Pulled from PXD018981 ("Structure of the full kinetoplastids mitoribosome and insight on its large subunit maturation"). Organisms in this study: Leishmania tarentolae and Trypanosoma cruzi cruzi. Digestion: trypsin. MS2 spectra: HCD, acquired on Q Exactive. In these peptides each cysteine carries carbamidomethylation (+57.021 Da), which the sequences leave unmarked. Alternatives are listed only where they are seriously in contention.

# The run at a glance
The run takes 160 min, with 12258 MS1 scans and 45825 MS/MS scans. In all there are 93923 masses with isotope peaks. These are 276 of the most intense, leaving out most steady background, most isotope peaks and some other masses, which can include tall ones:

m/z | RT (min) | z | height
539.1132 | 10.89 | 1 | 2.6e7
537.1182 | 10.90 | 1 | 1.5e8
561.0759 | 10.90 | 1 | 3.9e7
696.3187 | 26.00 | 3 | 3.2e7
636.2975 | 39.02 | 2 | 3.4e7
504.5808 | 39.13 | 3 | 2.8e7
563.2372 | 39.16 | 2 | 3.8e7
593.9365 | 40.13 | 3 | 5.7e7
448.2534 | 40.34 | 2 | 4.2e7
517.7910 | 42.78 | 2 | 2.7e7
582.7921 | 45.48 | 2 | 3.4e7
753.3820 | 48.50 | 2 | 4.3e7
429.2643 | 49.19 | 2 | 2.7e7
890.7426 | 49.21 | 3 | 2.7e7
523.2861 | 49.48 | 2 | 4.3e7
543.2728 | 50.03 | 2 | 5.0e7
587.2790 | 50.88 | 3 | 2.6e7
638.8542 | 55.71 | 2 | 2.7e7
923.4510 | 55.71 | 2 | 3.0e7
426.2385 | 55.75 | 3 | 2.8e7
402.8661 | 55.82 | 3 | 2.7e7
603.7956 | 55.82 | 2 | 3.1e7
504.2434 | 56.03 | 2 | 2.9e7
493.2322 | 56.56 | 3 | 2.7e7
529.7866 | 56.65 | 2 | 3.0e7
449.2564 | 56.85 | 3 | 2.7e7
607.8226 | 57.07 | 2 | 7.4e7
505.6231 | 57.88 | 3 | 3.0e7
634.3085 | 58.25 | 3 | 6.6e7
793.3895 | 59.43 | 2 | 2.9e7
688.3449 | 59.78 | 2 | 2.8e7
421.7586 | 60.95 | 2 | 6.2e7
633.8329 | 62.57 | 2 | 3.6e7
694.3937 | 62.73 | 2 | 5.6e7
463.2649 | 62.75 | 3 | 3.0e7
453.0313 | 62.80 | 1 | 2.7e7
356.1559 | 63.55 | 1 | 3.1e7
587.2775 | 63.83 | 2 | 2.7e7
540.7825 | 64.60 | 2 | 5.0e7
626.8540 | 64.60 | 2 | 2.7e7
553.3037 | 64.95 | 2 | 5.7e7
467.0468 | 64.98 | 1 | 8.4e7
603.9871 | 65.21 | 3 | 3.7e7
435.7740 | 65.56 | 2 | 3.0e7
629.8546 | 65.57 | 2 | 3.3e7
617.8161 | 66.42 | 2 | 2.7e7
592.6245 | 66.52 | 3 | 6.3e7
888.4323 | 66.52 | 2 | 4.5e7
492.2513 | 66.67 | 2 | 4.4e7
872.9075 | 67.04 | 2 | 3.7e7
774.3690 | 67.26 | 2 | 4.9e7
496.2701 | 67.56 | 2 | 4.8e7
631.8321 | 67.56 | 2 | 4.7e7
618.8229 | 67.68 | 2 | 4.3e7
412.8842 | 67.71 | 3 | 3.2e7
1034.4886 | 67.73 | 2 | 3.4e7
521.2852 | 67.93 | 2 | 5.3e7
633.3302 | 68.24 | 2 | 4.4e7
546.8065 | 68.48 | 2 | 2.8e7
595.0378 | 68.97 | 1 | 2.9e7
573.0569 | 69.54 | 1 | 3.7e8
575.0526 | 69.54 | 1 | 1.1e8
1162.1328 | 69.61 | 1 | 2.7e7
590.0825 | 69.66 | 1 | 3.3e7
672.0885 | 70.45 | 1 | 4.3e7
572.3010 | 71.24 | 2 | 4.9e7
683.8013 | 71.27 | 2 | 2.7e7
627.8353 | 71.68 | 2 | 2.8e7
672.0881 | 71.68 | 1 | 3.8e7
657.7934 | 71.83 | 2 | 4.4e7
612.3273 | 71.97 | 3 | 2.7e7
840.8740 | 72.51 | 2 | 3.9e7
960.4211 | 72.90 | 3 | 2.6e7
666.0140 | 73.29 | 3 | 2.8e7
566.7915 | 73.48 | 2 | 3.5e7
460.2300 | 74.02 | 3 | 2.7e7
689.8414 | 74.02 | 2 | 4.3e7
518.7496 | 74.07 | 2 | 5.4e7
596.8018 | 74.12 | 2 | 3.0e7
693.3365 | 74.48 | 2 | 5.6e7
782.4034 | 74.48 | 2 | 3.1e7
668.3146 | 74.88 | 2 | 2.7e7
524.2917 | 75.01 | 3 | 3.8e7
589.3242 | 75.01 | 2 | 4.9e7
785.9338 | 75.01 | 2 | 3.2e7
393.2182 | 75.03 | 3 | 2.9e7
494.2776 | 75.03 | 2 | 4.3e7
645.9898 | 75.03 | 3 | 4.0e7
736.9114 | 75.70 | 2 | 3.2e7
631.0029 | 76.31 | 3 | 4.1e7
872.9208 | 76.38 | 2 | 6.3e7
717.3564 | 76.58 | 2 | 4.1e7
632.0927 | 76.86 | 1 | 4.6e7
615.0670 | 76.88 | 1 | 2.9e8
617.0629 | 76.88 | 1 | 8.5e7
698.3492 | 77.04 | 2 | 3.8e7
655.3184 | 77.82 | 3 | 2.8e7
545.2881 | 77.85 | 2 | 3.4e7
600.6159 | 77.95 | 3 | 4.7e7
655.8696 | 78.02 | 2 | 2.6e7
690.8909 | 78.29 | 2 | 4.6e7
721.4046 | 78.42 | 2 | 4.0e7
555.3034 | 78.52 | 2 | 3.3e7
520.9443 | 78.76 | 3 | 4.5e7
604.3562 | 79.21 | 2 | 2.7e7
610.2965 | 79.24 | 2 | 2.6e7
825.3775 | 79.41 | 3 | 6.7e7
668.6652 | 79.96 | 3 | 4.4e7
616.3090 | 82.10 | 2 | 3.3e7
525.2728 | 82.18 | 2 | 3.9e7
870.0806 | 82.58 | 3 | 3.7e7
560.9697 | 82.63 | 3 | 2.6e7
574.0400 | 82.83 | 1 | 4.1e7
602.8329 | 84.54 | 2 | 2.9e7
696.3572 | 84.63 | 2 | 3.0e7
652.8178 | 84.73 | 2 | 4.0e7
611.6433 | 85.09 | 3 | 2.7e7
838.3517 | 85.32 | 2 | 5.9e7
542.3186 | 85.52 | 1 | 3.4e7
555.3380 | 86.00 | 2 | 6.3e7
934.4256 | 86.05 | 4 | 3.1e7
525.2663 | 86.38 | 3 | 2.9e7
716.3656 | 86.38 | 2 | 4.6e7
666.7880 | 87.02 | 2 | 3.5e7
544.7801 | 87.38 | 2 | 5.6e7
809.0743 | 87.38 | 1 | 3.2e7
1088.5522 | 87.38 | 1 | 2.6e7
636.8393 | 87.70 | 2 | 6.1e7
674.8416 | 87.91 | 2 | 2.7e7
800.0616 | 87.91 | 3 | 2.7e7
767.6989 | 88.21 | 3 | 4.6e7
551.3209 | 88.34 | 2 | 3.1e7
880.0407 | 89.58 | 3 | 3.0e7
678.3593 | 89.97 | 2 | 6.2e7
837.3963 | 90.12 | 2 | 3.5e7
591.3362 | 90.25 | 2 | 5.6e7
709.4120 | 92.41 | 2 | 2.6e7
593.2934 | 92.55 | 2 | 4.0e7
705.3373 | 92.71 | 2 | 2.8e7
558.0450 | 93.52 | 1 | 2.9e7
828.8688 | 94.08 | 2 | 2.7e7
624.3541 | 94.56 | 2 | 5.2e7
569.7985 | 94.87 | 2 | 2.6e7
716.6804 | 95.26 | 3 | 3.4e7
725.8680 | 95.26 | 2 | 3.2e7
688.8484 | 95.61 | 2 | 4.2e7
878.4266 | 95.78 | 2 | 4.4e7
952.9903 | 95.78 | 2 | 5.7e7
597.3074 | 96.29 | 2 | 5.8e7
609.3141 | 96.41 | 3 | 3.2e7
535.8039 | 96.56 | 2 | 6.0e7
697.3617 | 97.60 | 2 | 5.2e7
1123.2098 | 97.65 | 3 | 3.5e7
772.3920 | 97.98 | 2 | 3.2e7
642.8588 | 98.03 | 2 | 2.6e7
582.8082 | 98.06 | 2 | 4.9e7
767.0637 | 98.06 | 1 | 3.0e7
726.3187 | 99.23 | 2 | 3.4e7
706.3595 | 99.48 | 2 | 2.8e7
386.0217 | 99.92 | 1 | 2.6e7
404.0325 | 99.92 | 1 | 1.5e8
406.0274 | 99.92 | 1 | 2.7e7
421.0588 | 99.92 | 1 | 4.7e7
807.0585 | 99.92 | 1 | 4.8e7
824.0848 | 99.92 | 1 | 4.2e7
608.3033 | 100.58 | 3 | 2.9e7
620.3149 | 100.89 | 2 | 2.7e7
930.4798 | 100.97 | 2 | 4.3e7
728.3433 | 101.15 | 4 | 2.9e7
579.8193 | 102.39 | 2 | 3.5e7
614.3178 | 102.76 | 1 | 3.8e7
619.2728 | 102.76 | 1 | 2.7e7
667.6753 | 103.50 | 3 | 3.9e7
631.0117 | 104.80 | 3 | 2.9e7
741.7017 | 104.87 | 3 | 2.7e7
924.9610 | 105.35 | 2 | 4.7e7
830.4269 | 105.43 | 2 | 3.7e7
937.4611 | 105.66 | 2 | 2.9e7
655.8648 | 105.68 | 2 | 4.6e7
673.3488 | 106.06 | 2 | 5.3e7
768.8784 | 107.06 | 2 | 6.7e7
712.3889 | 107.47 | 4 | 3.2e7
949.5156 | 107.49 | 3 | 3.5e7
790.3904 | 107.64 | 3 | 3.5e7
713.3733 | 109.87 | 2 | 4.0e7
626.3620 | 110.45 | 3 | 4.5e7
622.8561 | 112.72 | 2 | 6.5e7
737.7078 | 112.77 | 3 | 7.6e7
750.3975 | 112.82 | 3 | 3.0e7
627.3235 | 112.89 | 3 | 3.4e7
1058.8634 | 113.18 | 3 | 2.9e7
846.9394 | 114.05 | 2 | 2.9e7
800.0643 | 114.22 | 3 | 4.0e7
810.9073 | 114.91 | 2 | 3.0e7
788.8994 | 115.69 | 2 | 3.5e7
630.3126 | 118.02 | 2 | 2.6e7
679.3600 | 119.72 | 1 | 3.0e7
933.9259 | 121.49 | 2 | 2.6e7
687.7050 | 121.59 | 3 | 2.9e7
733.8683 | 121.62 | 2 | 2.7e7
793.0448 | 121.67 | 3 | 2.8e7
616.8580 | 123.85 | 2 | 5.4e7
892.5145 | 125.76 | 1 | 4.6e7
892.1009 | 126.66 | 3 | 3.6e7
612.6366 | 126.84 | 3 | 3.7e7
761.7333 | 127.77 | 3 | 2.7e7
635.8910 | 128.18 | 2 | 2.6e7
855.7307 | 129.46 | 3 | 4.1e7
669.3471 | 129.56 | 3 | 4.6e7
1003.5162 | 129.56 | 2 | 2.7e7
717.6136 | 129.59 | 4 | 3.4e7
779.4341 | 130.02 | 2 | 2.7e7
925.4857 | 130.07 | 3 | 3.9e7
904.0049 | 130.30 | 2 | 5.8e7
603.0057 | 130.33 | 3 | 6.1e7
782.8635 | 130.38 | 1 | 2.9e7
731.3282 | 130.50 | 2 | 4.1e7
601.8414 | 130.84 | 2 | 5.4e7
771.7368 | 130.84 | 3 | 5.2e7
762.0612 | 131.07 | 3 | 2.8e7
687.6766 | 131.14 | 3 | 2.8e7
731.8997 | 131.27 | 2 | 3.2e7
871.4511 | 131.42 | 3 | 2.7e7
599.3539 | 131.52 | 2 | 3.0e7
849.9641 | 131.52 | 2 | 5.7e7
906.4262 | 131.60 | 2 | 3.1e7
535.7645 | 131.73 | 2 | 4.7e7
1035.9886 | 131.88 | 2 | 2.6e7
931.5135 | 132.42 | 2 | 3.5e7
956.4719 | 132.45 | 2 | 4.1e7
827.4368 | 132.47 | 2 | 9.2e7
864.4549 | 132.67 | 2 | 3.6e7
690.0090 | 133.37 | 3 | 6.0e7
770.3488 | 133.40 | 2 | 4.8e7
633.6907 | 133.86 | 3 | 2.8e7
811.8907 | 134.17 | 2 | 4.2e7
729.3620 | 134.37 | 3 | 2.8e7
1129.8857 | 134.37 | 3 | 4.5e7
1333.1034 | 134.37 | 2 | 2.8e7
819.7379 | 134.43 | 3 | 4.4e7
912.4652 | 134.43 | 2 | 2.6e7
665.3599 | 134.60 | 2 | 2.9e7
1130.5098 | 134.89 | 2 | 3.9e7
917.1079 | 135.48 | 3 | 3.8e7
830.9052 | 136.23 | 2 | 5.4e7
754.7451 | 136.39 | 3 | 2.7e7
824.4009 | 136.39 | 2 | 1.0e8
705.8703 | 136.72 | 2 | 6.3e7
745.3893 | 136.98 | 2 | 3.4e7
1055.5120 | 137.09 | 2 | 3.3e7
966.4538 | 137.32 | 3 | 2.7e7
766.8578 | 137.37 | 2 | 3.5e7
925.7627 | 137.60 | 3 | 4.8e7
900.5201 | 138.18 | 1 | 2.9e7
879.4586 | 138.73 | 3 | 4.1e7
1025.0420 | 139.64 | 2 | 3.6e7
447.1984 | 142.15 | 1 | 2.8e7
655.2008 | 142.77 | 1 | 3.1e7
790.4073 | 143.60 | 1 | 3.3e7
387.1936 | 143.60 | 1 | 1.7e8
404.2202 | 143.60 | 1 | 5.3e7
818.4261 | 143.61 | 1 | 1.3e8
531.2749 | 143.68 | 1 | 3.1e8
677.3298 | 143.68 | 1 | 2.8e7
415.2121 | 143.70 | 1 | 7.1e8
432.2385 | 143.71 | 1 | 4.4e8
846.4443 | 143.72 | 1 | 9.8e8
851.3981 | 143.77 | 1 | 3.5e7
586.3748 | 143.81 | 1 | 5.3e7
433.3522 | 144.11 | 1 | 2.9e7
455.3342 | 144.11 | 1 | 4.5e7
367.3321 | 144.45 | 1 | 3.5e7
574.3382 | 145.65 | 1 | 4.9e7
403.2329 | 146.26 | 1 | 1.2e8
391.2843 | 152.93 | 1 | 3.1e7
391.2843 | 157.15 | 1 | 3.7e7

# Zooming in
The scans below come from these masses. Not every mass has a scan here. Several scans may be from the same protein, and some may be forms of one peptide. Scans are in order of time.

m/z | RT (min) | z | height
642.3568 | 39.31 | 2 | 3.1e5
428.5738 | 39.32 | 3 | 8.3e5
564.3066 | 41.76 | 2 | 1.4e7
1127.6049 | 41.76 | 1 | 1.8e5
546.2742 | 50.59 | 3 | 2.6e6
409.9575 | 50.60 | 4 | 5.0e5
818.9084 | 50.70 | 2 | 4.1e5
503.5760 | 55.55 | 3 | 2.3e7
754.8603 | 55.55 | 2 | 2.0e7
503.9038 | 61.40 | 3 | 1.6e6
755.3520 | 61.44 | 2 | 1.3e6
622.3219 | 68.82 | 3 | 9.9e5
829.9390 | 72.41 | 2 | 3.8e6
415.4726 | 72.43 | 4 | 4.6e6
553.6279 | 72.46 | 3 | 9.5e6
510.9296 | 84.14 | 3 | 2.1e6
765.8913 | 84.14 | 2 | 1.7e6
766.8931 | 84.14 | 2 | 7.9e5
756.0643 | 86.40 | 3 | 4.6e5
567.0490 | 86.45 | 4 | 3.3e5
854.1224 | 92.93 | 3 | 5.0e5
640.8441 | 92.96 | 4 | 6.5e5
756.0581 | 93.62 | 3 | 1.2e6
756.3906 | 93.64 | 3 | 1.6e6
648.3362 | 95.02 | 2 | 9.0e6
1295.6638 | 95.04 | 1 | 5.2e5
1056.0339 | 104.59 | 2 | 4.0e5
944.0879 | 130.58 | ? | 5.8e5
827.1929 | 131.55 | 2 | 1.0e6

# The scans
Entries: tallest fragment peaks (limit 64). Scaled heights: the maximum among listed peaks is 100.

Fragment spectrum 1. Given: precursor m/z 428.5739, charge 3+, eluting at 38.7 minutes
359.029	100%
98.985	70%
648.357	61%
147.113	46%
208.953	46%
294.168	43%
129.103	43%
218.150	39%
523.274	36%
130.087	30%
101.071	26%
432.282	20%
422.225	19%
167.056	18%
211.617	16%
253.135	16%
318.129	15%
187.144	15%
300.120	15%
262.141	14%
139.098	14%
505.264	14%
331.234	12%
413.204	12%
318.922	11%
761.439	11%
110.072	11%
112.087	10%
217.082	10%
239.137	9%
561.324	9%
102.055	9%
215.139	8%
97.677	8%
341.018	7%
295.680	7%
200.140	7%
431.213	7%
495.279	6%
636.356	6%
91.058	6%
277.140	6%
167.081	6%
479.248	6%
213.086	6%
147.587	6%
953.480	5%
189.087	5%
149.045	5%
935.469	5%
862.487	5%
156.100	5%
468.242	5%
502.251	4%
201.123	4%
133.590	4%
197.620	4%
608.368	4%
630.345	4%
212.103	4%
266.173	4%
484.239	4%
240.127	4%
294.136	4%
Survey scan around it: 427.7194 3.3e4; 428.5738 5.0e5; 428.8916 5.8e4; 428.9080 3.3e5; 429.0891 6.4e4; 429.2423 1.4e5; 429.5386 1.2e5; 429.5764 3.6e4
Proposed peptide: RHQTLSETLAK
Match confidence: 99%
Close rivals: none close
Protein: Enoyl-CoA hydratase/isomerase domain-containing protein (LtaPh_3633800, A0A640KUU3)
Peak assignments:
648.357  y6
147.113  y1
294.168  b2
129.103  y1-H2O
218.150  y2
523.274  b4
130.087  y1-NH3
101.071  immonium Q
432.282  y4
422.225  b3
211.617  b3²⁺
253.135  b4-H2O²⁺
318.129  internal SET
187.144  internal TL-CO
300.120  internal SET-H2O
262.141  b4²⁺
505.264  b4-H2O
331.234  y3
761.439  y7
110.072  immonium H
112.087  immonium R-NH3
217.082  internal SE
561.324  y5
102.055  immonium E
215.139  internal TL
200.140  y2-H2O
431.213  internal TLSE
495.279  a4
636.356  b5
277.140  b2-NH3
147.587  b2²⁺
953.480  b8
189.087  internal SE-CO
935.469  b8-H2O
862.487  y8
468.242  b8-H2O²⁺
201.123  y2-NH3
630.345  y6-H2O
266.173  a2

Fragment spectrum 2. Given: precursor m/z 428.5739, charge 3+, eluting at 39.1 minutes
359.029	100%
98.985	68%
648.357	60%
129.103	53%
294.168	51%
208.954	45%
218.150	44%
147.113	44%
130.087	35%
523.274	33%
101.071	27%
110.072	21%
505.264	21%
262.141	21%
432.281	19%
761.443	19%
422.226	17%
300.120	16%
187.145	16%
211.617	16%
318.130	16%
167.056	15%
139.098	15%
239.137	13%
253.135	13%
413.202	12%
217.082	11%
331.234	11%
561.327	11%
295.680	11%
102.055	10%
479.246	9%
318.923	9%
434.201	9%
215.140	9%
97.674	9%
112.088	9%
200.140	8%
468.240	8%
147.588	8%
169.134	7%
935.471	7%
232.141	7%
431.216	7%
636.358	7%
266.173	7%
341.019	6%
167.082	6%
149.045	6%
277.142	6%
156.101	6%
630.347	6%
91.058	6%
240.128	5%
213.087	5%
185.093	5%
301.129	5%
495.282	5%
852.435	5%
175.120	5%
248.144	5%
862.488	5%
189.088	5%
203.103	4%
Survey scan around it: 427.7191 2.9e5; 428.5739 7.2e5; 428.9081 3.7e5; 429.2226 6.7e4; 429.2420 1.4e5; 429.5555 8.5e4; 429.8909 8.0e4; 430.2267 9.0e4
Same precursor as scan 1 and at about the same time. The peaks in common include that scan's y1, y2, y3, y4, y5, y6, y7 and y8.
Proposed peptide: RHQTLSETLAK
Match confidence: 99%
Close rivals: none close
Protein: Enoyl-CoA hydratase/isomerase domain-containing protein (LtaPh_3633800, A0A640KUU3)
Peak assignments:
648.357  y6
129.103  y1-H2O
294.168  b2
218.150  y2
147.113  y1
130.087  y1-NH3
523.274  b4
101.071  immonium Q
110.072  immonium H
505.264  b4-H2O
262.141  b4²⁺
432.281  y4
761.443  y7
422.226  b3
300.120  internal SET-H2O
187.145  internal TL-CO
211.617  b3²⁺
318.130  internal SET
253.135  b4-H2O²⁺
217.082  internal SE
331.234  y3
561.327  y5
102.055  immonium E
215.140  internal TL
112.088  immonium R-NH3
200.140  y2-H2O
468.240  b8-H2O²⁺
147.588  b2²⁺
935.471  b8-H2O
431.216  internal TLSE
636.358  b5
266.173  a2
277.142  b2-NH3
630.347  y6-H2O
495.282  a4
852.435  b7
862.488  y8
189.088  internal SE-CO
203.103  b3-NH3²⁺

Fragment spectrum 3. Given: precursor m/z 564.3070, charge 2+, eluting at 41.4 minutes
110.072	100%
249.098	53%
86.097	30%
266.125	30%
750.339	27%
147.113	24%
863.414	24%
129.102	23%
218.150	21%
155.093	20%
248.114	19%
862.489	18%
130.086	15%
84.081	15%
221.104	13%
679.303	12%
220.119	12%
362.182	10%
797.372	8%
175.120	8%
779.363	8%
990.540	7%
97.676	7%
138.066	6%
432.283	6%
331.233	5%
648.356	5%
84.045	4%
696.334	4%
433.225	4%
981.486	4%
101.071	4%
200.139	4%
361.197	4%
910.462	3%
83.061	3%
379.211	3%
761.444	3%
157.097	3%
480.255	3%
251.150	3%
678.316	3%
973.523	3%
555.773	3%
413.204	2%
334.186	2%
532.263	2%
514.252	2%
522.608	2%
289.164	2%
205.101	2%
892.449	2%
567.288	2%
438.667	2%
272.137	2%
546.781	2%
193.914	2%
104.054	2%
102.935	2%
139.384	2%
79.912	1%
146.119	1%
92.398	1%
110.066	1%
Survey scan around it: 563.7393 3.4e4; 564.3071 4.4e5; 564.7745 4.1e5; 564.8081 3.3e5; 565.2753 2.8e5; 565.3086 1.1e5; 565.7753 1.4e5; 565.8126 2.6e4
Compared with scan 1, the neutral mass is about 156.10 Da lighter. Shared peaks include that scan's y1, y2, y3, y4, y6, y7 and y8. Shifted by that mass: that scan's b3 to 266.125 (b2 here), b5 to 480.255 (b4 here), b8 to 797.372 (b7 here).
Proposed peptide: HQTLSETLAK
Match confidence: 99%
Close rivals: none close
Protein: Enoyl-CoA hydratase/isomerase domain-containing protein (LtaPh_3633800, A0A640KUU3)
Peak assignments:
110.072  immonium H
249.098  b2-NH3
86.097  immonium L/I
266.125  b2
147.113  y1
129.102  y1-H2O
218.150  y2
248.114  b2-H2O
862.489  y8
130.086  y1-NH3
84.081  immonium K-NH3
679.303  b6-NH3
797.372  b7
779.363  b7-H2O
990.540  y9
432.283  y4
331.233  y3
648.356  y6
84.045  immonium E-H2O
696.334  b6
981.486  b9
101.071  immonium Q
200.139  y2-H2O
910.462  b8
761.444  y7
480.255  b4
678.316  b6-H2O
973.523  y9-NH3
892.449  b8-H2O
567.288  b5

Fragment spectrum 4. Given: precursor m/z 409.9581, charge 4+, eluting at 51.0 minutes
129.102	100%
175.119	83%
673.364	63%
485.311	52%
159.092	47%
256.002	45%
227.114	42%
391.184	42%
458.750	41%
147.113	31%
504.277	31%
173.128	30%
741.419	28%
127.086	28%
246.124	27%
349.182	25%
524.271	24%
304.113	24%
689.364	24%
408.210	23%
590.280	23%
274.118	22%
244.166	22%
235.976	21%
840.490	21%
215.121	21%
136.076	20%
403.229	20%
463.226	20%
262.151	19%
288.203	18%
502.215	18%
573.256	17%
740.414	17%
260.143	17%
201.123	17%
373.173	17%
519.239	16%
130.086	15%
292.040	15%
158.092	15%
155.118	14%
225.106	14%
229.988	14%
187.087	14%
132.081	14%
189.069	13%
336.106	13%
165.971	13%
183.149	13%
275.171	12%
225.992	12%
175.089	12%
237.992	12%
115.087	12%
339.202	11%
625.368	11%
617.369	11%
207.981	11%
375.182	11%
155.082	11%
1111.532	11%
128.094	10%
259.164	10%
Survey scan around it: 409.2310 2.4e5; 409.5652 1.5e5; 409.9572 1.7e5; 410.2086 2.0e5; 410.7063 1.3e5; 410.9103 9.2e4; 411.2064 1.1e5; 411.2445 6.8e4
Proposed peptide: KMMQAMSRPLNSSR
Match confidence: 99%
Close rivals: none close
Protein: Enoyl-CoA hydratase/isomerase domain-containing protein (LtaPh_3633800, A0A640KUU3)
Peak assignments:
175.119  y1
673.364  y6
391.184  b3
458.750  y8²⁺
349.182  y3
524.271  y9²⁺
590.280  b5
463.226  y4
262.151  y2
502.215  b4-NH3
573.256  b5-NH3
260.143  b2
373.173  b3-H2O
519.239  b4
158.092  y1-NH3
187.087  b3-H2O²⁺
375.182  internal MSR

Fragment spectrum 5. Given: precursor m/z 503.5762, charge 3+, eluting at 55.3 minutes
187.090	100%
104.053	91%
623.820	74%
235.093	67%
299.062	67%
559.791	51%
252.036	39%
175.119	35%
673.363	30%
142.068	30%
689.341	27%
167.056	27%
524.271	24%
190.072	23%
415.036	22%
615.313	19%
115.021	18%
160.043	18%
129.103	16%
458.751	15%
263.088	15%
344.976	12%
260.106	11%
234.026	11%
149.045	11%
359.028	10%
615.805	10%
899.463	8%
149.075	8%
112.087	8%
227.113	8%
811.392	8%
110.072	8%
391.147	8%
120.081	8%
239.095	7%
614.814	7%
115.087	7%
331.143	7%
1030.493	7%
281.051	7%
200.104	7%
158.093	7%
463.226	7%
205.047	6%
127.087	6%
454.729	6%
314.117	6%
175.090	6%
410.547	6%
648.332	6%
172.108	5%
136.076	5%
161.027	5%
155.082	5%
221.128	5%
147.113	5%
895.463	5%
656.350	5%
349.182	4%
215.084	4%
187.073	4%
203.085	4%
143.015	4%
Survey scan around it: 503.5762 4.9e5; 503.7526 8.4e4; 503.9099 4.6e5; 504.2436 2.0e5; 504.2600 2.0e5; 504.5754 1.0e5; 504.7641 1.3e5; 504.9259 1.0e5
Compared with scan 4, this peptide measures about 128.10 Da lighter. Recurring here: scan 4's y1, y3, y4, y6, y8²⁺ and y9²⁺. Shifted by that mass: that scan's b3 to 263.088 (b2 here), b4 to 391.147 (b3 here).
Proposed peptide: MMQAMSRPLNSSR
Match confidence: 99%
Close rivals: none close
Protein: Enoyl-CoA hydratase/isomerase domain-containing protein (LtaPh_3633800, A0A640KUU3)
Peak assignments:
104.053  immonium M
623.820  y11²⁺
235.093  a2
559.791  y10²⁺
175.119  y1
673.363  y6
689.341  y12²⁺
524.271  y9²⁺
458.751  y8²⁺
263.088  b2
260.106  internal MQ
899.463  y8-NH3
112.087  immonium R-NH3
391.147  b3
614.814  y11-H2O²⁺
331.143  internal MQA
200.104  internal QA
158.093  y1-NH3
463.226  y4
175.090  internal AM-CO
172.108  internal QA-CO
349.182  y3
203.085  internal AM

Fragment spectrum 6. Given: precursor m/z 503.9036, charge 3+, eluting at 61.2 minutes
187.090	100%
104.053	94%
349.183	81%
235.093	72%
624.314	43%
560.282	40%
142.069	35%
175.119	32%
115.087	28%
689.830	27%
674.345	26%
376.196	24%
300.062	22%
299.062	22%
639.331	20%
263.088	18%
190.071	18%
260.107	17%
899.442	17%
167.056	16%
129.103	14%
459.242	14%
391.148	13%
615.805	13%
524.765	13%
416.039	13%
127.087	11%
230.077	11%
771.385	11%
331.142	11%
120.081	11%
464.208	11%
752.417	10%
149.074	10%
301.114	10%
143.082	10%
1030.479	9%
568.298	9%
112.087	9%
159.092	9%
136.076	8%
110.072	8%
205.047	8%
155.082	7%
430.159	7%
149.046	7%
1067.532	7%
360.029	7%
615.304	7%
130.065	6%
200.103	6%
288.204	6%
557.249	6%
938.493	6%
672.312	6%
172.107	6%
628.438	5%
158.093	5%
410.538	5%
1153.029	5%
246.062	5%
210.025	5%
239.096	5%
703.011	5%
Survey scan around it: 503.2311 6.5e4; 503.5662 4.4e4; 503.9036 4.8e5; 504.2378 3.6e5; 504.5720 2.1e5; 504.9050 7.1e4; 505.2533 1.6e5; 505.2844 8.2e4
Compared with scan 5, the neutral mass is about 0.98 Da heavier. Shared peaks include that scan's b2, b3, y1 and y3. Shifted by that mass, divided by the ion's charge: scan 5's y4 to 464.208, y6 to 674.345, y8²⁺ to 459.242, y9²⁺ to 524.765, y10²⁺ to 560.282.
Proposed peptide: MMQAMSRPLN[Deamidated]SSR
Match confidence: 99%
Close rivals: none close
Protein: Enoyl-CoA hydratase/isomerase domain-containing protein (LtaPh_3633800, A0A640KUU3)
Peak assignments:
104.053  immonium M
349.183  y3
235.093  a2
624.314  y11²⁺
560.282  y10²⁺
175.119  y1
689.830  y12²⁺
674.345  y6
263.088  b2
260.107  internal MQ
459.242  y8²⁺
391.148  b3
615.805  y11-NH3²⁺
524.765  y9²⁺
331.142  internal MQA
464.208  y4
112.087  immonium R-NH3
615.304  y11-H2O²⁺
200.103  internal QA
172.107  internal QA-CO
158.093  y1-NH3

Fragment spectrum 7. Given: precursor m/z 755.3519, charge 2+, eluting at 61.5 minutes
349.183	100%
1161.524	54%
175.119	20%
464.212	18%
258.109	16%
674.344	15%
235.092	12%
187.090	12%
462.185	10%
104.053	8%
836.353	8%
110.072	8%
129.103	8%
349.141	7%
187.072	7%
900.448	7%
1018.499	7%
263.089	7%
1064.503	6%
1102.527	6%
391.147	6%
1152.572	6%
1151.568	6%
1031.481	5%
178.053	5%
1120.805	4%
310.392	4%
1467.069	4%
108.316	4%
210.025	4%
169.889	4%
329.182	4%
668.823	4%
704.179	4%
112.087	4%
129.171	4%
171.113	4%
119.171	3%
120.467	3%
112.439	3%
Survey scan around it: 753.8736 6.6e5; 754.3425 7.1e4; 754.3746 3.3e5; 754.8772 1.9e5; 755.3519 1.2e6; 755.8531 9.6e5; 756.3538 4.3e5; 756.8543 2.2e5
The same neutral mass as scan 6, in a different charge state and at about the same time. Shared peaks include that scan's b2, b3, y1, y3, y4 and y6.
Proposed peptide: MMQAMSRPLN[Deamidated]SSR
Match confidence: 99%
Close rivals: none close
Protein: Enoyl-CoA hydratase/isomerase domain-containing protein (LtaPh_3633800, A0A640KUU3)
Peak assignments:
349.183  y3
1161.524  b10
175.119  y1
464.212  y4
674.344  y6
235.092  a2
462.185  b4
104.053  immonium M
836.353  b7
900.448  y8-NH3
263.089  b2
1102.527  y10-NH3
391.147  b3
112.087  immonium R-NH3

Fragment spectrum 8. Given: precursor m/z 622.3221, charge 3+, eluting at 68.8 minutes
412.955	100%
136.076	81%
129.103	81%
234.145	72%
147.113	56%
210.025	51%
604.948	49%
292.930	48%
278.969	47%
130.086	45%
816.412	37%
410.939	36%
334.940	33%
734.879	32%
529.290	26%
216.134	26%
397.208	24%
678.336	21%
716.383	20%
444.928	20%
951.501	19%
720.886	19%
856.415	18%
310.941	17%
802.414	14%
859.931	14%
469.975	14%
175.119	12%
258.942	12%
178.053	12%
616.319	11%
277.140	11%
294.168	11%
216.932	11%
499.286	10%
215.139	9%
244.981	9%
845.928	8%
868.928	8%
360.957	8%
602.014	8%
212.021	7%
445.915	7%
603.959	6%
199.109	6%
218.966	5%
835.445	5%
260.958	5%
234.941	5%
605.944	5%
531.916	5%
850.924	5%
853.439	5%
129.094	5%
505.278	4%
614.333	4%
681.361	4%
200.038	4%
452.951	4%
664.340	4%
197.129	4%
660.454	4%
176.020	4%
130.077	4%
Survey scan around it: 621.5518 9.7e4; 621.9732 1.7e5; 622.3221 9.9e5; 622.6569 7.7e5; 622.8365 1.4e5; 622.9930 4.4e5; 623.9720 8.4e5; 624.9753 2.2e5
Proposed peptide: ELNREVDRATNGLYSK
Match confidence: 90%
Close rivals: none close
Protein: Enoyl-CoA hydratase/isomerase domain-containing protein (LtaPh_3633800, A0A640KUU3)
Peak assignments:
136.076  immonium Y
129.103  y1-H2O
234.145  y2
147.113  y1
130.086  y1-NH3
816.412  b14²⁺
734.879  b13²⁺
216.134  y2-H2O
397.208  y3
678.336  b12²⁺
856.415  b7
859.931  b15²⁺
616.319  precursor-H2O³⁺
215.139  a2
199.109  y3²⁺
850.924  b15-H2O²⁺
853.439  y8
505.278  y9²⁺
681.361  y6

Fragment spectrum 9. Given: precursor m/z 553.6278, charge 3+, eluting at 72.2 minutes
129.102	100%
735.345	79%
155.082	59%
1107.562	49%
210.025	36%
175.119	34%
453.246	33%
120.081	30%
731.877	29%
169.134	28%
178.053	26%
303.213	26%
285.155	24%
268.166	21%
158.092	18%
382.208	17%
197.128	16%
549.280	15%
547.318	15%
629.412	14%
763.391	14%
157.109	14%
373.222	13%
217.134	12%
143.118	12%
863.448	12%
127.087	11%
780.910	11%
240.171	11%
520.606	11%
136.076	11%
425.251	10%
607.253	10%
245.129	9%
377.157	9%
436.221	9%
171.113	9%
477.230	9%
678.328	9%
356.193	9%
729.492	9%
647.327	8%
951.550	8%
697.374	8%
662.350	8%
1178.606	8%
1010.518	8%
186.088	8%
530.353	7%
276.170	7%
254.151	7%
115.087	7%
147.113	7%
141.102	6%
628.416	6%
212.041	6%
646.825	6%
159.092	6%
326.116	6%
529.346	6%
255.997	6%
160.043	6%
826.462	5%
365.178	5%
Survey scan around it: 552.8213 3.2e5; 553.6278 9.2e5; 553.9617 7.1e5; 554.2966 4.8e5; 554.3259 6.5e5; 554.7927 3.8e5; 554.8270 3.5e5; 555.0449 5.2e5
Proposed peptide: VPGINAPFKGEMDRK
Match confidence: 99%
Close rivals: none close
Protein: Enoyl-CoA hydratase/isomerase domain-containing protein (LtaPh_3633800, A0A640KUU3)
Peak assignments:
129.102  y1-H2O
735.345  y6
1107.562  y9
453.246  internal PGINA
120.081  immonium F
731.877  y13²⁺
169.134  a2
303.213  y2
285.155  internal GIN
268.166  internal PGI
382.208  internal PGIN
197.128  b2
549.280  y4
373.222  internal PFK
863.448  y7
520.606  y14³⁺
678.328  y5
356.193  internal GINA
647.327  y11²⁺ isotope
1178.606  y10
1010.518  y8
254.151  b3
147.113  y1
646.825  y11²⁺

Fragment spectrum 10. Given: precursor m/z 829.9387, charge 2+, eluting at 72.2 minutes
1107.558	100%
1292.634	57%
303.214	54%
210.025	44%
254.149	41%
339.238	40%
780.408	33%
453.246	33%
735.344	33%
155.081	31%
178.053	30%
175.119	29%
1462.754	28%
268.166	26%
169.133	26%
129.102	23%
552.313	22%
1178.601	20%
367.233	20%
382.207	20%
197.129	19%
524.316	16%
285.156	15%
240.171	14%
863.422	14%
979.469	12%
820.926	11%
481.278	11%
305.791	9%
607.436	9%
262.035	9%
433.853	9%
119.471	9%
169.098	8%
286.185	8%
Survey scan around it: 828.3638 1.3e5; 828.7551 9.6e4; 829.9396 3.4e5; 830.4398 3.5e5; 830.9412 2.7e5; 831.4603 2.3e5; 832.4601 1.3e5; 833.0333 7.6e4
The same neutral mass as scan 9, at another charge and at about the same time. Shared peaks include that scan's b2, b3, y2, y6, y9 and y10.
Proposed peptide: VPGINAPFKGEMDRK
Match confidence: 99%
Close rivals: none close
Protein: Enoyl-CoA hydratase/isomerase domain-containing protein (LtaPh_3633800, A0A640KUU3)
Peak assignments:
1107.558  y9
1292.634  y11
303.214  y2
254.149  b3
339.238  a4
780.408  y14²⁺
453.246  internal PGINA
735.344  y6
155.081  internal PG
1462.754  y13
268.166  internal PGI
169.133  a2
129.102  y1-H2O
552.313  b6
1178.601  y10
367.233  b4
382.207  internal PGIN
197.129  b2
524.316  a6
285.156  internal GIN
820.926  precursor-H2O²⁺
481.278  b5
169.098  internal AP
286.185  y2-NH3

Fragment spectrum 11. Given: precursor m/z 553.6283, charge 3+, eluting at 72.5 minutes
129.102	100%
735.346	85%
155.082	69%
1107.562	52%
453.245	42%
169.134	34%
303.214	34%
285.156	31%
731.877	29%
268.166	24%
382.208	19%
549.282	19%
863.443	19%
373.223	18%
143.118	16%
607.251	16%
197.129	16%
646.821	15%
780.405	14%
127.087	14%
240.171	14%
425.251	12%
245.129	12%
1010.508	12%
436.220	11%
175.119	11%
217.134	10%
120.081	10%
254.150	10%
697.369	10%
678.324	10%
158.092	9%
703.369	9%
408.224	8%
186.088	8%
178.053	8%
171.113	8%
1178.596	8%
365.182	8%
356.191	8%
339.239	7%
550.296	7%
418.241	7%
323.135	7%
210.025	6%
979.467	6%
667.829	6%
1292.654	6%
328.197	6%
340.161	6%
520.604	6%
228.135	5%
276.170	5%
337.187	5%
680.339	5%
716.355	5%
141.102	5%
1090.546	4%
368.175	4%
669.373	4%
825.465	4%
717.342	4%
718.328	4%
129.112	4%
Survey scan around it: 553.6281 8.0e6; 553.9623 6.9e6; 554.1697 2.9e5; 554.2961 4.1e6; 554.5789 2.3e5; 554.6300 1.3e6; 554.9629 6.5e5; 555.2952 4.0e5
Same neutral mass as scan 10, at another charge and at about the same time. The peaks in common include scan 10's b2, b3, y2, y6, y9, y10 and y14²⁺.
Proposed peptide: VPGINAPFKGEMDRK
Match confidence: 99%
Close rivals: none close
Protein: Enoyl-CoA hydratase/isomerase domain-containing protein (LtaPh_3633800, A0A640KUU3)
Peak assignments:
129.102  y1-H2O
735.346  y6
155.082  internal PG
1107.562  y9
453.245  internal PGINA
169.134  a2
303.214  y2
285.156  internal GIN
731.877  y13²⁺
268.166  internal PGI
382.208  internal PGIN
549.282  y4
863.443  y7
373.223  internal PFK
143.118  internal GI-CO
197.129  b2
646.821  y11²⁺
780.405  y14²⁺
127.087  internal PG-CO
245.129  internal PF
1010.508  y8
217.134  internal PF-CO
120.081  immonium F
254.150  b3
678.324  y5
158.092  internal NA-CO
703.369  y12²⁺
186.088  internal NA
171.113  internal GI
1178.596  y10
356.191  internal GINA
550.296  internal PGINAP
418.241  y3
520.604  y14³⁺
228.135  internal IN
276.170  internal FK
368.175  y6²⁺
717.342  y6-H2O
129.112  immonium R

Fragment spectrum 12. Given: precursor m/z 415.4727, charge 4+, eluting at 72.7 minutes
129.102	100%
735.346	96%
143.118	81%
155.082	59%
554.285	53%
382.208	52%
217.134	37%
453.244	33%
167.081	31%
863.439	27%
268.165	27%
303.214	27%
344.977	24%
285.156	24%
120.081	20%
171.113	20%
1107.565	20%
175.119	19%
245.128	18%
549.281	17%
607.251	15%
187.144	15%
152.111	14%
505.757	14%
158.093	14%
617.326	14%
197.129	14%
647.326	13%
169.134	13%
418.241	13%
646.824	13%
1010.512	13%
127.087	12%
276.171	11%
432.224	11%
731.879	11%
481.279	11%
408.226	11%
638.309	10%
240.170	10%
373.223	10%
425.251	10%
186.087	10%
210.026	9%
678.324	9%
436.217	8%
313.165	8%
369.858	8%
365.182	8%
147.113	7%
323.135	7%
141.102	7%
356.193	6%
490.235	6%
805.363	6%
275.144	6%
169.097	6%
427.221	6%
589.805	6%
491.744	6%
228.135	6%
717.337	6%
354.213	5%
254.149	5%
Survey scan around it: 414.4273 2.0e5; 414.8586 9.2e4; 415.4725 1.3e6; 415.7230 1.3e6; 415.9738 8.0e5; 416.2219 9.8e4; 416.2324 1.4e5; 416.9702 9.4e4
The same neutral mass as scan 9, at another charge. Recurring here: scan 9's y4, y5, y6, y7, y8, y9, y11²⁺ and y13²⁺.
Proposed peptide: VPGINAPFKGEMDRK
Match confidence: 99%
Close rivals: none close
Protein: Enoyl-CoA hydratase/isomerase domain-containing protein (LtaPh_3633800, A0A640KUU3)
Peak assignments:
129.102  y1-H2O
735.346  y6
554.285  y9²⁺
382.208  internal PGIN
453.244  internal PGINA
863.439  y7
268.165  internal PGI
303.214  y2
285.156  internal GIN
120.081  immonium F
1107.565  y9
549.281  y4
152.111  y2²⁺
505.757  y8²⁺
197.129  b2
647.326  y11²⁺ isotope
169.134  a2
418.241  y3
646.824  y11²⁺
1010.512  y8
432.224  y7²⁺
731.879  y13²⁺
481.279  b5
638.309  y11-NH3²⁺
373.223  internal PFK
678.324  y5
369.858  y9³⁺
147.113  y1
356.193  internal GINA
275.144  y4²⁺
589.805  y10²⁺
717.337  y6-H2O
254.149  b3

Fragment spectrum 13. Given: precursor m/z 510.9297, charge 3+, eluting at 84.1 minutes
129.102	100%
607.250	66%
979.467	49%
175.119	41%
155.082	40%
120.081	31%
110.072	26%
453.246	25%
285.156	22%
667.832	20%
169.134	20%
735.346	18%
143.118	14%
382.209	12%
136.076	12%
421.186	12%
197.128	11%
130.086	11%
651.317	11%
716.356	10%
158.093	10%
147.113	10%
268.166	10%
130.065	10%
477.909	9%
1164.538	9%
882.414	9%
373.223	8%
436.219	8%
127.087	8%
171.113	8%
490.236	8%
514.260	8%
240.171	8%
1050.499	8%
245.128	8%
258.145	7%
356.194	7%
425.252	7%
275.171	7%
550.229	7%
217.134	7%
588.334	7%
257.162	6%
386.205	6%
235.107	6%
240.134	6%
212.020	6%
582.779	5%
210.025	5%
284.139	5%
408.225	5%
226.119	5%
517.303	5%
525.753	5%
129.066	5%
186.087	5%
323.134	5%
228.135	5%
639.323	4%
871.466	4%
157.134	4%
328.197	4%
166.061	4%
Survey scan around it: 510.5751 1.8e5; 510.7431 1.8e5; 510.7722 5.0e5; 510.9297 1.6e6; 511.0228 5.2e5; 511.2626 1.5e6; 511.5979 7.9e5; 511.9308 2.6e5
Compared with scan 9, this peptide measures about 128.09 Da lighter. Recurring here: scan 9's b2. Moved by the same mass: that scan's y2 to 175.119 (y1 here), y4 to 421.186 (y3 here), y5 to 550.229 (y4 here), y6 to 607.250 (y5 here), y7 to 735.346 (y6 here).
Proposed peptide: VPGINAPFKGEMDR
Match confidence: 99%
Close rivals: none close
Protein: Enoyl-CoA hydratase/isomerase domain-containing protein (LtaPh_3633800, A0A640KUU3)
Peak assignments:
607.250  y5
979.467  y8
175.119  y1
155.082  internal PG
120.081  immonium F
453.246  internal PGINA
285.156  internal GIN
667.832  y12²⁺
169.134  a2
735.346  y6
143.118  internal GI-CO
382.209  internal PGIN
421.186  y3
197.128  b2
716.356  y13²⁺
158.093  y1-NH3
268.166  internal PGI
477.909  y13³⁺
1164.538  y10
882.414  y7
373.223  internal PFK
127.087  internal PG-CO
171.113  internal GI
490.236  y8²⁺
1050.499  y9
245.128  internal PF
356.194  internal GINA
550.229  y4
217.134  internal PF-CO
582.779  y10²⁺
525.753  y9²⁺
186.087  internal NA
228.135  internal IN
639.323  y11²⁺
Probably mixed in: ELRDHFKDKPWALEQK, 4+, precursor 510.77. Ions: y1 147.113, y2 275.171, b4 514.260, y5 588.334, b5 651.317, y7 871.466

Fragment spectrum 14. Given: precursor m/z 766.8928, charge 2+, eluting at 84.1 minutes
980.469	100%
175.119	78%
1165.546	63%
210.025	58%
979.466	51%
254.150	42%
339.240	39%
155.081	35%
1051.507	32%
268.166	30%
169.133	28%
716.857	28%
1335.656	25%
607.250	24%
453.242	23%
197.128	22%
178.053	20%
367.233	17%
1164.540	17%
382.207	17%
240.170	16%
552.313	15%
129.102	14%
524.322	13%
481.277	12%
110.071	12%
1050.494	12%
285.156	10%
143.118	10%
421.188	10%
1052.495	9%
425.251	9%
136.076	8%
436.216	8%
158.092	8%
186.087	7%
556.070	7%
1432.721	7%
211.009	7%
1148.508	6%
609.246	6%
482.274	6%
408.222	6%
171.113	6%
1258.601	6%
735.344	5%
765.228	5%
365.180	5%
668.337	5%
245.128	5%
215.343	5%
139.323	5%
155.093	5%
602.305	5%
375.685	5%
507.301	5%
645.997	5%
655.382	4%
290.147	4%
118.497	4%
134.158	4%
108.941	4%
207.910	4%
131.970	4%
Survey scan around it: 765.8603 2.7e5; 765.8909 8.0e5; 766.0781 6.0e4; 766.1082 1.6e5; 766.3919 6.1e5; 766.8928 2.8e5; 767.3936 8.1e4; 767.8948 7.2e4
Proposed peptide: VPGINAPFKGEMDR via the M+2 peak
Match confidence: 98%
Close rivals: none close
Protein: Enoyl-CoA hydratase/isomerase domain-containing protein (LtaPh_3633800, A0A640KUU3)
Peak assignments:
980.469  y8 isotope
175.119  y1
1165.546  y10 isotope
979.466  y8
254.150  b3
339.240  a4
268.166  internal PGI
169.133  a2
607.250  y5
453.242  internal PGINA
197.128  b2
367.233  b4
1164.540  y10
382.207  internal PGIN
552.313  b6
524.322  a6
481.277  b5
1050.494  y9
285.156  internal GIN
421.188  y3
158.092  y1-NH3
482.274  b10-H2O²⁺
735.344  y6
290.147  y2

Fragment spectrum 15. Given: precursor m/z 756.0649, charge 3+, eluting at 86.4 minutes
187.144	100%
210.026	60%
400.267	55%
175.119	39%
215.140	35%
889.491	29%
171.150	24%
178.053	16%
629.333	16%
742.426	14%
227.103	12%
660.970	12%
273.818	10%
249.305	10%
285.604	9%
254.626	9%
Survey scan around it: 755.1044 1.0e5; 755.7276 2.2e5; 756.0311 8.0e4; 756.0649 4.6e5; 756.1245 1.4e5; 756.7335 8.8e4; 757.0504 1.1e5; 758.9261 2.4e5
Proposed peptide: TLTGNNGRFSNTIFINDPKR via the M+1 peak
Match confidence: 90%
Close rivals: none close
Protein: Enoyl-CoA hydratase/isomerase domain-containing protein (LtaPh_3633800, A0A640KUU3)
Peak assignments:
187.144  a2
400.267  y3
175.119  y1
215.140  b2
889.491  y7
629.333  y5
742.426  y6

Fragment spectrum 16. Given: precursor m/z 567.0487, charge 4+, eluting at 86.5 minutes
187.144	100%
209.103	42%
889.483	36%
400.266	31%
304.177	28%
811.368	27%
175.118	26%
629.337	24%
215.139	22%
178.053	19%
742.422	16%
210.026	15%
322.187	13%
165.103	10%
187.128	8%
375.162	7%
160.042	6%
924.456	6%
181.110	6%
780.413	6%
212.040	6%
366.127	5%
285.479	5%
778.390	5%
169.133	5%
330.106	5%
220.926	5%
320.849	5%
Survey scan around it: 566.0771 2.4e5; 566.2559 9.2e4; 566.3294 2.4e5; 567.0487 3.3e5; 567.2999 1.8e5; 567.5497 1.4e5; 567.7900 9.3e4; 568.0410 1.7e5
Proposed peptide: TLTGNNGRFSNTIFINDPKR
Match confidence: 90%
Close rivals: none close
Protein: Enoyl-CoA hydratase/isomerase domain-containing protein (LtaPh_3633800, A0A640KUU3)
Peak assignments:
187.144  a2
889.483  y7
400.266  y3
304.177  internal RF
175.118  y1
629.337  y5
215.139  b2
742.422  y6
924.456  b17-H2O²⁺

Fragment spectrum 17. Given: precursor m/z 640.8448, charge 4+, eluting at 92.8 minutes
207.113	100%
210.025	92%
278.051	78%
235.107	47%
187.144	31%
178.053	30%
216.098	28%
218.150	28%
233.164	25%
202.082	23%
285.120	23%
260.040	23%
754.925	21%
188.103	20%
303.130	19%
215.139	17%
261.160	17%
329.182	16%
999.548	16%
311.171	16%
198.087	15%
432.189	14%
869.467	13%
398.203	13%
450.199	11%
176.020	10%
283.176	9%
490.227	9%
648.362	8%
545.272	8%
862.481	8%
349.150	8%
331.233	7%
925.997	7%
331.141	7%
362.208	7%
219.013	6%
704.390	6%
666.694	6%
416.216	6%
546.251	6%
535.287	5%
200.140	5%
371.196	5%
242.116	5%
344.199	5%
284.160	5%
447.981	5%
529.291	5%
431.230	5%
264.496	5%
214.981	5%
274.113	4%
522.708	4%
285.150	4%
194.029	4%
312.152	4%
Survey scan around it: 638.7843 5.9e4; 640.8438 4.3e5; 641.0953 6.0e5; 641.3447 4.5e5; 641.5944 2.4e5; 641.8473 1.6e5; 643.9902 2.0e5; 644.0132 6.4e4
Compared with scan 1, this peptide measures about 1276.65 Da heavier. The peaks in common include scan 1's y2, y3, y6 and y8.
Proposed peptide: FSNTIFINDPKRHQTLSETLAK
Match confidence: 99%
Close rivals: none close
Protein: Enoyl-CoA hydratase/isomerase domain-containing protein (LtaPh_3633800, A0A640KUU3)
Peak assignments:
207.113  a2
235.107  b2
218.150  y2
285.120  internal SNT-H2O
754.925  y13²⁺
303.130  internal SNT
329.182  internal NTI
999.548  y17²⁺
311.171  internal NTI-H2O
432.189  b4-H2O
869.467  y15²⁺
450.199  b4
490.227  internal FIND
648.362  y6
545.272  b5-H2O
862.481  y8
349.150  b3
331.233  y3
925.997  y16²⁺
331.141  b3-H2O
362.208  internal TIF
704.390  y18³⁺
666.694  y17³⁺
416.216  internal SNTI
546.251  b5-NH3
200.140  y2-H2O
344.199  internal TIF-H2O

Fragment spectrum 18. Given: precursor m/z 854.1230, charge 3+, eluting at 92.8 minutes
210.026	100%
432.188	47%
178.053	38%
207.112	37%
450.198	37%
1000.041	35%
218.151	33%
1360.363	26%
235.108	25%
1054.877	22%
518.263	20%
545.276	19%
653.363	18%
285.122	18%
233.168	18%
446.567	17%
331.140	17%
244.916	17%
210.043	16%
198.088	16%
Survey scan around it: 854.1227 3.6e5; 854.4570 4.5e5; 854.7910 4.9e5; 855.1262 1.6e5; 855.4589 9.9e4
Same neutral mass as scan 17, in a different charge state and at about the same time. Shared peaks include scan 17's b2, b4 and y2.
Proposed peptide: FSNTIFINDPKRHQTLSETLAK
Match confidence: 60%
Close rivals: none close
Protein: Enoyl-CoA hydratase/isomerase domain-containing protein (LtaPh_3633800, A0A640KUU3), if the peptide is right
Peak assignments:
432.188  b4-H2O
207.112  a2
450.198  b4
218.151  y2
235.108  b2
545.276  b5-H2O
331.140  b3-H2O

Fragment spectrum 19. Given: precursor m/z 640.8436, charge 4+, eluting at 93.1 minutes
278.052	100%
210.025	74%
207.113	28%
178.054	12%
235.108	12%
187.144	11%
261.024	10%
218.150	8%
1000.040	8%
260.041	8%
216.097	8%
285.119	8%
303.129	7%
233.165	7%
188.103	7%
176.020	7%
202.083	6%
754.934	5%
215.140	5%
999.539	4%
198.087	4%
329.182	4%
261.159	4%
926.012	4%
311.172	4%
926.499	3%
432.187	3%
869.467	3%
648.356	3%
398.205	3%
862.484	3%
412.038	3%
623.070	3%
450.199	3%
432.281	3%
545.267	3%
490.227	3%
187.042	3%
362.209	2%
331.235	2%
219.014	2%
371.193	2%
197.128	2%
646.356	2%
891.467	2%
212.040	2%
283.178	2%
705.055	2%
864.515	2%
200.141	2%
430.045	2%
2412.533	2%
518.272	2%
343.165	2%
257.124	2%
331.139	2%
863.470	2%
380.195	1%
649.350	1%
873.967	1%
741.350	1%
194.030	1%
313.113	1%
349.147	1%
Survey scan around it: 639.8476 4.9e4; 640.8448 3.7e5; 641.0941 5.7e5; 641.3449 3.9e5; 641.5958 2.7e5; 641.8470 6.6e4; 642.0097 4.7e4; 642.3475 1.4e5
Same precursor as scan 17 and at about the same time. Shared peaks include that scan's y2, y3, y6, y8, y13²⁺, y15²⁺, y16²⁺ and y17²⁺.
Proposed peptide: FSNTIFINDPKRHQTLSETLAK
Match confidence: 99%
Close rivals: none close
Protein: Enoyl-CoA hydratase/isomerase domain-containing protein (LtaPh_3633800, A0A640KUU3)
Peak assignments:
207.113  a2
235.108  b2
218.150  y2
1000.040  y17²⁺ isotope
285.119  internal SNT-H2O
303.129  internal SNT
754.934  y13²⁺
999.539  y17²⁺
329.182  internal NTI
926.012  y16²⁺
311.172  internal NTI-H2O
432.187  b4-H2O
869.467  y15²⁺
648.356  y6
862.484  y8
450.199  b4
432.281  y4
545.267  b5-H2O
490.227  internal FIND
362.209  internal TIF
331.235  y3
200.141  y2-H2O
331.139  b3-H2O
349.147  b3

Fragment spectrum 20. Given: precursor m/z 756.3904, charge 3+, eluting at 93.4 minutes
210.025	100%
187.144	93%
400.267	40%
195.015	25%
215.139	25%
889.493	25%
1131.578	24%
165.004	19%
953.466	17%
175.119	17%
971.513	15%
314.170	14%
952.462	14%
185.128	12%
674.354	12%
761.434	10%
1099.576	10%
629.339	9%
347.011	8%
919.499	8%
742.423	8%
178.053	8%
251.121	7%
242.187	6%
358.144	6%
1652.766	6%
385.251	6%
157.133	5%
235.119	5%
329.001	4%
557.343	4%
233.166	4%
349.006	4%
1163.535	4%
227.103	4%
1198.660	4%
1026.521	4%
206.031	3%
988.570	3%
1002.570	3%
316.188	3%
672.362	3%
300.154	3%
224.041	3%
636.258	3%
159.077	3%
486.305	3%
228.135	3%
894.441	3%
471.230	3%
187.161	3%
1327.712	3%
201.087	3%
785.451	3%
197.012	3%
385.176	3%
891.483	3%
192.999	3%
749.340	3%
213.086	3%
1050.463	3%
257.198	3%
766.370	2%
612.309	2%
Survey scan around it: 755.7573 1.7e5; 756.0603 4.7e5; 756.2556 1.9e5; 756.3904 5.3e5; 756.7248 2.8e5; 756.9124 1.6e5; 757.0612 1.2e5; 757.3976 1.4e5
Proposed peptide: TLTGNN[Deamidated]GRFSNTIFINDPKR via the M+1 peak
Match confidence: 40%
Close rivals: TLTGNNGRFSN[Deamidated]TIFINDPKR via the M+1 peak (25%); TLTGN[Deamidated]NGRFSNTIFINDPKR via the M+1 peak (25%)
Protein: Enoyl-CoA hydratase/isomerase domain-containing protein (LtaPh_3633800, A0A640KUU3)
Peak assignments, assuming the first:
187.144  a2
400.267  y3
215.139  b2
889.493  y7
175.119  y1
629.339  y5
742.423  y6
1163.535  b11
1026.521  y18²⁺
1002.570  y8
316.188  b3
612.309  y5-NH3

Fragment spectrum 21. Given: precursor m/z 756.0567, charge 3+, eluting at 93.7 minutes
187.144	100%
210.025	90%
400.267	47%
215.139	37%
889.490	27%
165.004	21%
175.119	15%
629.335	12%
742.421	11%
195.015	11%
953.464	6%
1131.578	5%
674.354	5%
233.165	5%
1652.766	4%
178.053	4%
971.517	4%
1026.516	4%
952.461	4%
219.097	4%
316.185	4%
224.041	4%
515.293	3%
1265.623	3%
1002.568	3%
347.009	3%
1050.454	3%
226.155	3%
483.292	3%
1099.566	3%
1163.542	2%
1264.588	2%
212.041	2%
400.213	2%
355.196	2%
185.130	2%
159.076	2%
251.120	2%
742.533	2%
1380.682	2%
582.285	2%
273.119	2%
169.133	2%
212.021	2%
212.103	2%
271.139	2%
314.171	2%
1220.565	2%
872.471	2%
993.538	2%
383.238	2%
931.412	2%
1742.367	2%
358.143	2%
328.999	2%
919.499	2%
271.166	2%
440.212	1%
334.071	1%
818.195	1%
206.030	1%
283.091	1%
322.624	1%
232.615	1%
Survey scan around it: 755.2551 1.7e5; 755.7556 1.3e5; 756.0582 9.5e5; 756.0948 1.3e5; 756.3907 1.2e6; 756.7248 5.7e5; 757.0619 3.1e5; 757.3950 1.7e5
Proposed peptide: TLTGNN[Deamidated]GRFSNTIFINDPKR
Match confidence: 45%
Close rivals: TLTGNNGRFSN[Deamidated]TIFINDPKR (30%); TLTGN[Deamidated]NGRFSNTIFINDPKR (20%)
Protein: Enoyl-CoA hydratase/isomerase domain-containing protein (LtaPh_3633800, A0A640KUU3)
Peak assignments, assuming the first:
187.144  a2
400.267  y3
215.139  b2
889.490  y7
175.119  y1
629.335  y5
742.421  y6
1026.516  y18²⁺
316.185  b3
515.293  y4
1002.568  y8
226.155  internal PK
1163.542  b11
1264.588  b12
355.196  b4-H2O
159.076  internal TG
273.119  internal TGN
872.471  y7-NH3
383.238  y3-NH3
440.212  internal INDP

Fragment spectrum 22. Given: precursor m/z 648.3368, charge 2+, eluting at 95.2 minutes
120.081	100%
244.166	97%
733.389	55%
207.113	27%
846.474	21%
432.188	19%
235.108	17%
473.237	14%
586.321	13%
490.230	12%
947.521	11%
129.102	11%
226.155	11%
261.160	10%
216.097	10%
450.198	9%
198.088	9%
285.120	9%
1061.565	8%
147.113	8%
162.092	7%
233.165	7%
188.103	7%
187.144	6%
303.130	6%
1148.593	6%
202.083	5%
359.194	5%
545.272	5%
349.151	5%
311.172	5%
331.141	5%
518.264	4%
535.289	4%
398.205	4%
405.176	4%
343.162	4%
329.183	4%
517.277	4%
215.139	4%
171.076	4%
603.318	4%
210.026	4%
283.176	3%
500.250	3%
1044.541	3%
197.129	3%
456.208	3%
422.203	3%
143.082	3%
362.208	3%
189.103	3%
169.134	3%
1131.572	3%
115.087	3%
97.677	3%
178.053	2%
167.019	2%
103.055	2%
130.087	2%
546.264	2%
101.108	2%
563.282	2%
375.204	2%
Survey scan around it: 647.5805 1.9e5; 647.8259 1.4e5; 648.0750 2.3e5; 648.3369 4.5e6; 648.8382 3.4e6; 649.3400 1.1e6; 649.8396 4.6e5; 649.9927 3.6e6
Relative to scan 19, this peptide measures about 1264.69 Da lighter. Recurring here: that scan's b2, b3 and b4.
Proposed peptide: FSNTIFINDPK
Match confidence: 99%
Close rivals: none close
Protein: Enoyl-CoA hydratase/isomerase domain-containing protein (LtaPh_3633800, A0A640KUU3)
Peak assignments:
120.081  immonium F
244.166  y2
733.389  y6
207.113  a2
846.474  y7
432.188  b4-H2O
235.108  b2
473.237  y4
586.321  y5
490.230  internal FIND
947.521  y8
129.102  y1-H2O
226.155  y2-H2O
261.160  internal IF
216.097  internal NT
450.198  b4
198.088  internal NT-H2O
285.120  internal SNT-H2O
1061.565  y9
147.113  y1
233.165  internal IF-CO
188.103  internal NT-CO
187.144  internal TI-CO
303.130  internal SNT
1148.593  y10
202.083  internal SN
359.194  y3
545.272  b5-H2O
349.151  b3
311.172  internal NTI-H2O
331.141  b3-H2O
535.289  a5
343.162  internal IND
329.183  internal NTI
215.139  internal TI
1044.541  y9-NH3
197.129  internal TI-H2O
456.208  y4-NH3
422.203  a4
362.208  internal TIF
1131.572  y10-NH3
130.087  y1-NH3
101.108  immonium K
563.282  b5
375.204  internal FIN

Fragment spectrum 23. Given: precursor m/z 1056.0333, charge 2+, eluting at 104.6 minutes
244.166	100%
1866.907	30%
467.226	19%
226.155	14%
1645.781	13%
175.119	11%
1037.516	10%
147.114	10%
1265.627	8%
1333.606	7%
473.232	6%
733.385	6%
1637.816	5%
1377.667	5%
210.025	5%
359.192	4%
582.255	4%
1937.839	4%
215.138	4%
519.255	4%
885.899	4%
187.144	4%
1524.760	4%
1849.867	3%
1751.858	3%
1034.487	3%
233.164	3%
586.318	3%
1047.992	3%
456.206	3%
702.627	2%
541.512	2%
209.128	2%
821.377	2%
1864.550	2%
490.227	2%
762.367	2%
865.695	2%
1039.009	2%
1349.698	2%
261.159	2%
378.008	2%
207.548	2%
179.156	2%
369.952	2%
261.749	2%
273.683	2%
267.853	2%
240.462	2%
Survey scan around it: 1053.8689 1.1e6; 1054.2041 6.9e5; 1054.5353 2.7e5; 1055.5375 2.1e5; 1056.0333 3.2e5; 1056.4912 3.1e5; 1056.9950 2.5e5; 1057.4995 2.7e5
Proposed peptide: TLTGNN[Deamidated]GRFSNTIFINDPK via the M+1 peak
Match confidence: 55%
Close rivals: TLTGNNGRFSN[Deamidated]TIFINDPK via the M+1 peak (15%); TLTGN[Deamidated]NGRFSNTIFINDPK via the M+1 peak (15%)
Protein: Enoyl-CoA hydratase/isomerase domain-containing protein (LtaPh_3633800, A0A640KUU3)
Peak assignments, assuming the first:
244.166  y2
1866.907  b17
226.155  y2-H2O
147.114  y1
473.232  y4
733.385  y6
1637.816  b15
1377.667  b13
359.192  y3
215.138  b2
187.144  a2
1524.760  b14
1849.867  b17-NH3
1751.858  b16
233.164  internal IF-CO
586.318  y5
456.206  y4-NH3
490.227  internal FIND
261.159  internal IF

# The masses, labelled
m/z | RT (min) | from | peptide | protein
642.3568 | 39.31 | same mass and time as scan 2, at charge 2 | RHQTLSETLAK | Enoyl-CoA hydratase/isomerase domain-containing protein (A0A640KUU3)
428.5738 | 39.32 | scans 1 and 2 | RHQTLSETLAK | Enoyl-CoA hydratase/isomerase domain-containing protein (A0A640KUU3)
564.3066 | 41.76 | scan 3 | HQTLSETLAK | Enoyl-CoA hydratase/isomerase domain-containing protein (A0A640KUU3)
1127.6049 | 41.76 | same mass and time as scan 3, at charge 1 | HQTLSETLAK | Enoyl-CoA hydratase/isomerase domain-containing protein (A0A640KUU3)
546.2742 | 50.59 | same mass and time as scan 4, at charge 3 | KMMQAMSRPLNSSR | Enoyl-CoA hydratase/isomerase domain-containing protein (A0A640KUU3)
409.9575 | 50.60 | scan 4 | KMMQAMSRPLNSSR | Enoyl-CoA hydratase/isomerase domain-containing protein (A0A640KUU3)
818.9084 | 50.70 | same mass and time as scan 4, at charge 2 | KMMQAMSRPLNSSR | Enoyl-CoA hydratase/isomerase domain-containing protein (A0A640KUU3)
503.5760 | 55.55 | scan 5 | MMQAMSRPLNSSR | Enoyl-CoA hydratase/isomerase domain-containing protein (A0A640KUU3)
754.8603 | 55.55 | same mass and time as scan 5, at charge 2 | MMQAMSRPLNSSR | Enoyl-CoA hydratase/isomerase domain-containing protein (A0A640KUU3)
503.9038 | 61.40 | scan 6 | MMQAMSRPLN[Deamidated]SSR | Enoyl-CoA hydratase/isomerase domain-containing protein (A0A640KUU3)
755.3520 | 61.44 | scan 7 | MMQAMSRPLN[Deamidated]SSR | Enoyl-CoA hydratase/isomerase domain-containing protein (A0A640KUU3)
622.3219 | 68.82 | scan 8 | ELNREVDRATNGLYSK | Enoyl-CoA hydratase/isomerase domain-containing protein (A0A640KUU3)
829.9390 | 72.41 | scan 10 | VPGINAPFKGEMDRK | Enoyl-CoA hydratase/isomerase domain-containing protein (A0A640KUU3)
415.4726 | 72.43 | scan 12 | VPGINAPFKGEMDRK | Enoyl-CoA hydratase/isomerase domain-containing protein (A0A640KUU3)
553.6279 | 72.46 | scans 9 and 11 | VPGINAPFKGEMDRK | Enoyl-CoA hydratase/isomerase domain-containing protein (A0A640KUU3)
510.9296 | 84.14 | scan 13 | VPGINAPFKGEMDR | Enoyl-CoA hydratase/isomerase domain-containing protein (A0A640KUU3)
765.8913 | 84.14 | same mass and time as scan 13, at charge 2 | VPGINAPFKGEMDR | Enoyl-CoA hydratase/isomerase domain-containing protein (A0A640KUU3)
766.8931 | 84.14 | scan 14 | VPGINAPFKGEMDR via the M+2 peak | Enoyl-CoA hydratase/isomerase domain-containing protein (A0A640KUU3)
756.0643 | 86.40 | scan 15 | TLTGNNGRFSNTIFINDPKR via the M+1 peak | Enoyl-CoA hydratase/isomerase domain-containing protein (A0A640KUU3)
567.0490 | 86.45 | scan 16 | TLTGNNGRFSNTIFINDPKR | Enoyl-CoA hydratase/isomerase domain-containing protein (A0A640KUU3)
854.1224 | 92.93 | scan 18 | FSNTIFINDPKRHQTLSETLAK (uncertain) | Enoyl-CoA hydratase/isomerase domain-containing protein (A0A640KUU3), if the peptide is right
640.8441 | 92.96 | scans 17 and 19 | FSNTIFINDPKRHQTLSETLAK | Enoyl-CoA hydratase/isomerase domain-containing protein (A0A640KUU3)
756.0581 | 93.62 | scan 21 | TLTGNN[Deamidated]GRFSNTIFINDPKR (site uncertain) | Enoyl-CoA hydratase/isomerase domain-containing protein (A0A640KUU3)
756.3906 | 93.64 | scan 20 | TLTGNN[Deamidated]GRFSNTIFINDPKR via the M+1 peak (uncertain) | Enoyl-CoA hydratase/isomerase domain-containing protein (A0A640KUU3)
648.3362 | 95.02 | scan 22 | FSNTIFINDPK | Enoyl-CoA hydratase/isomerase domain-containing protein (A0A640KUU3)
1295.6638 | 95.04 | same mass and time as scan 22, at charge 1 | FSNTIFINDPK | Enoyl-CoA hydratase/isomerase domain-containing protein (A0A640KUU3)
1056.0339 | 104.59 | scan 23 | TLTGNN[Deamidated]GRFSNTIFINDPK via the M+1 peak (uncertain) | Enoyl-CoA hydratase/isomerase domain-containing protein (A0A640KUU3)
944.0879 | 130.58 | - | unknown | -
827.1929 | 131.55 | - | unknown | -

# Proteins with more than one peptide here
- Scans 1, 2, 3, 4, 5, 6, 7, 8, 9, 10, 11, 12, 13, 14, 15, 16, 17, 19, 20, 21, 22 and 23: 11 peptides of Enoyl-CoA hydratase/isomerase domain-containing protein (LtaPh_3633800, A0A640KUU3). These scans cover residues 213-286 of its 1170 residues. Scan 18 may belong here too.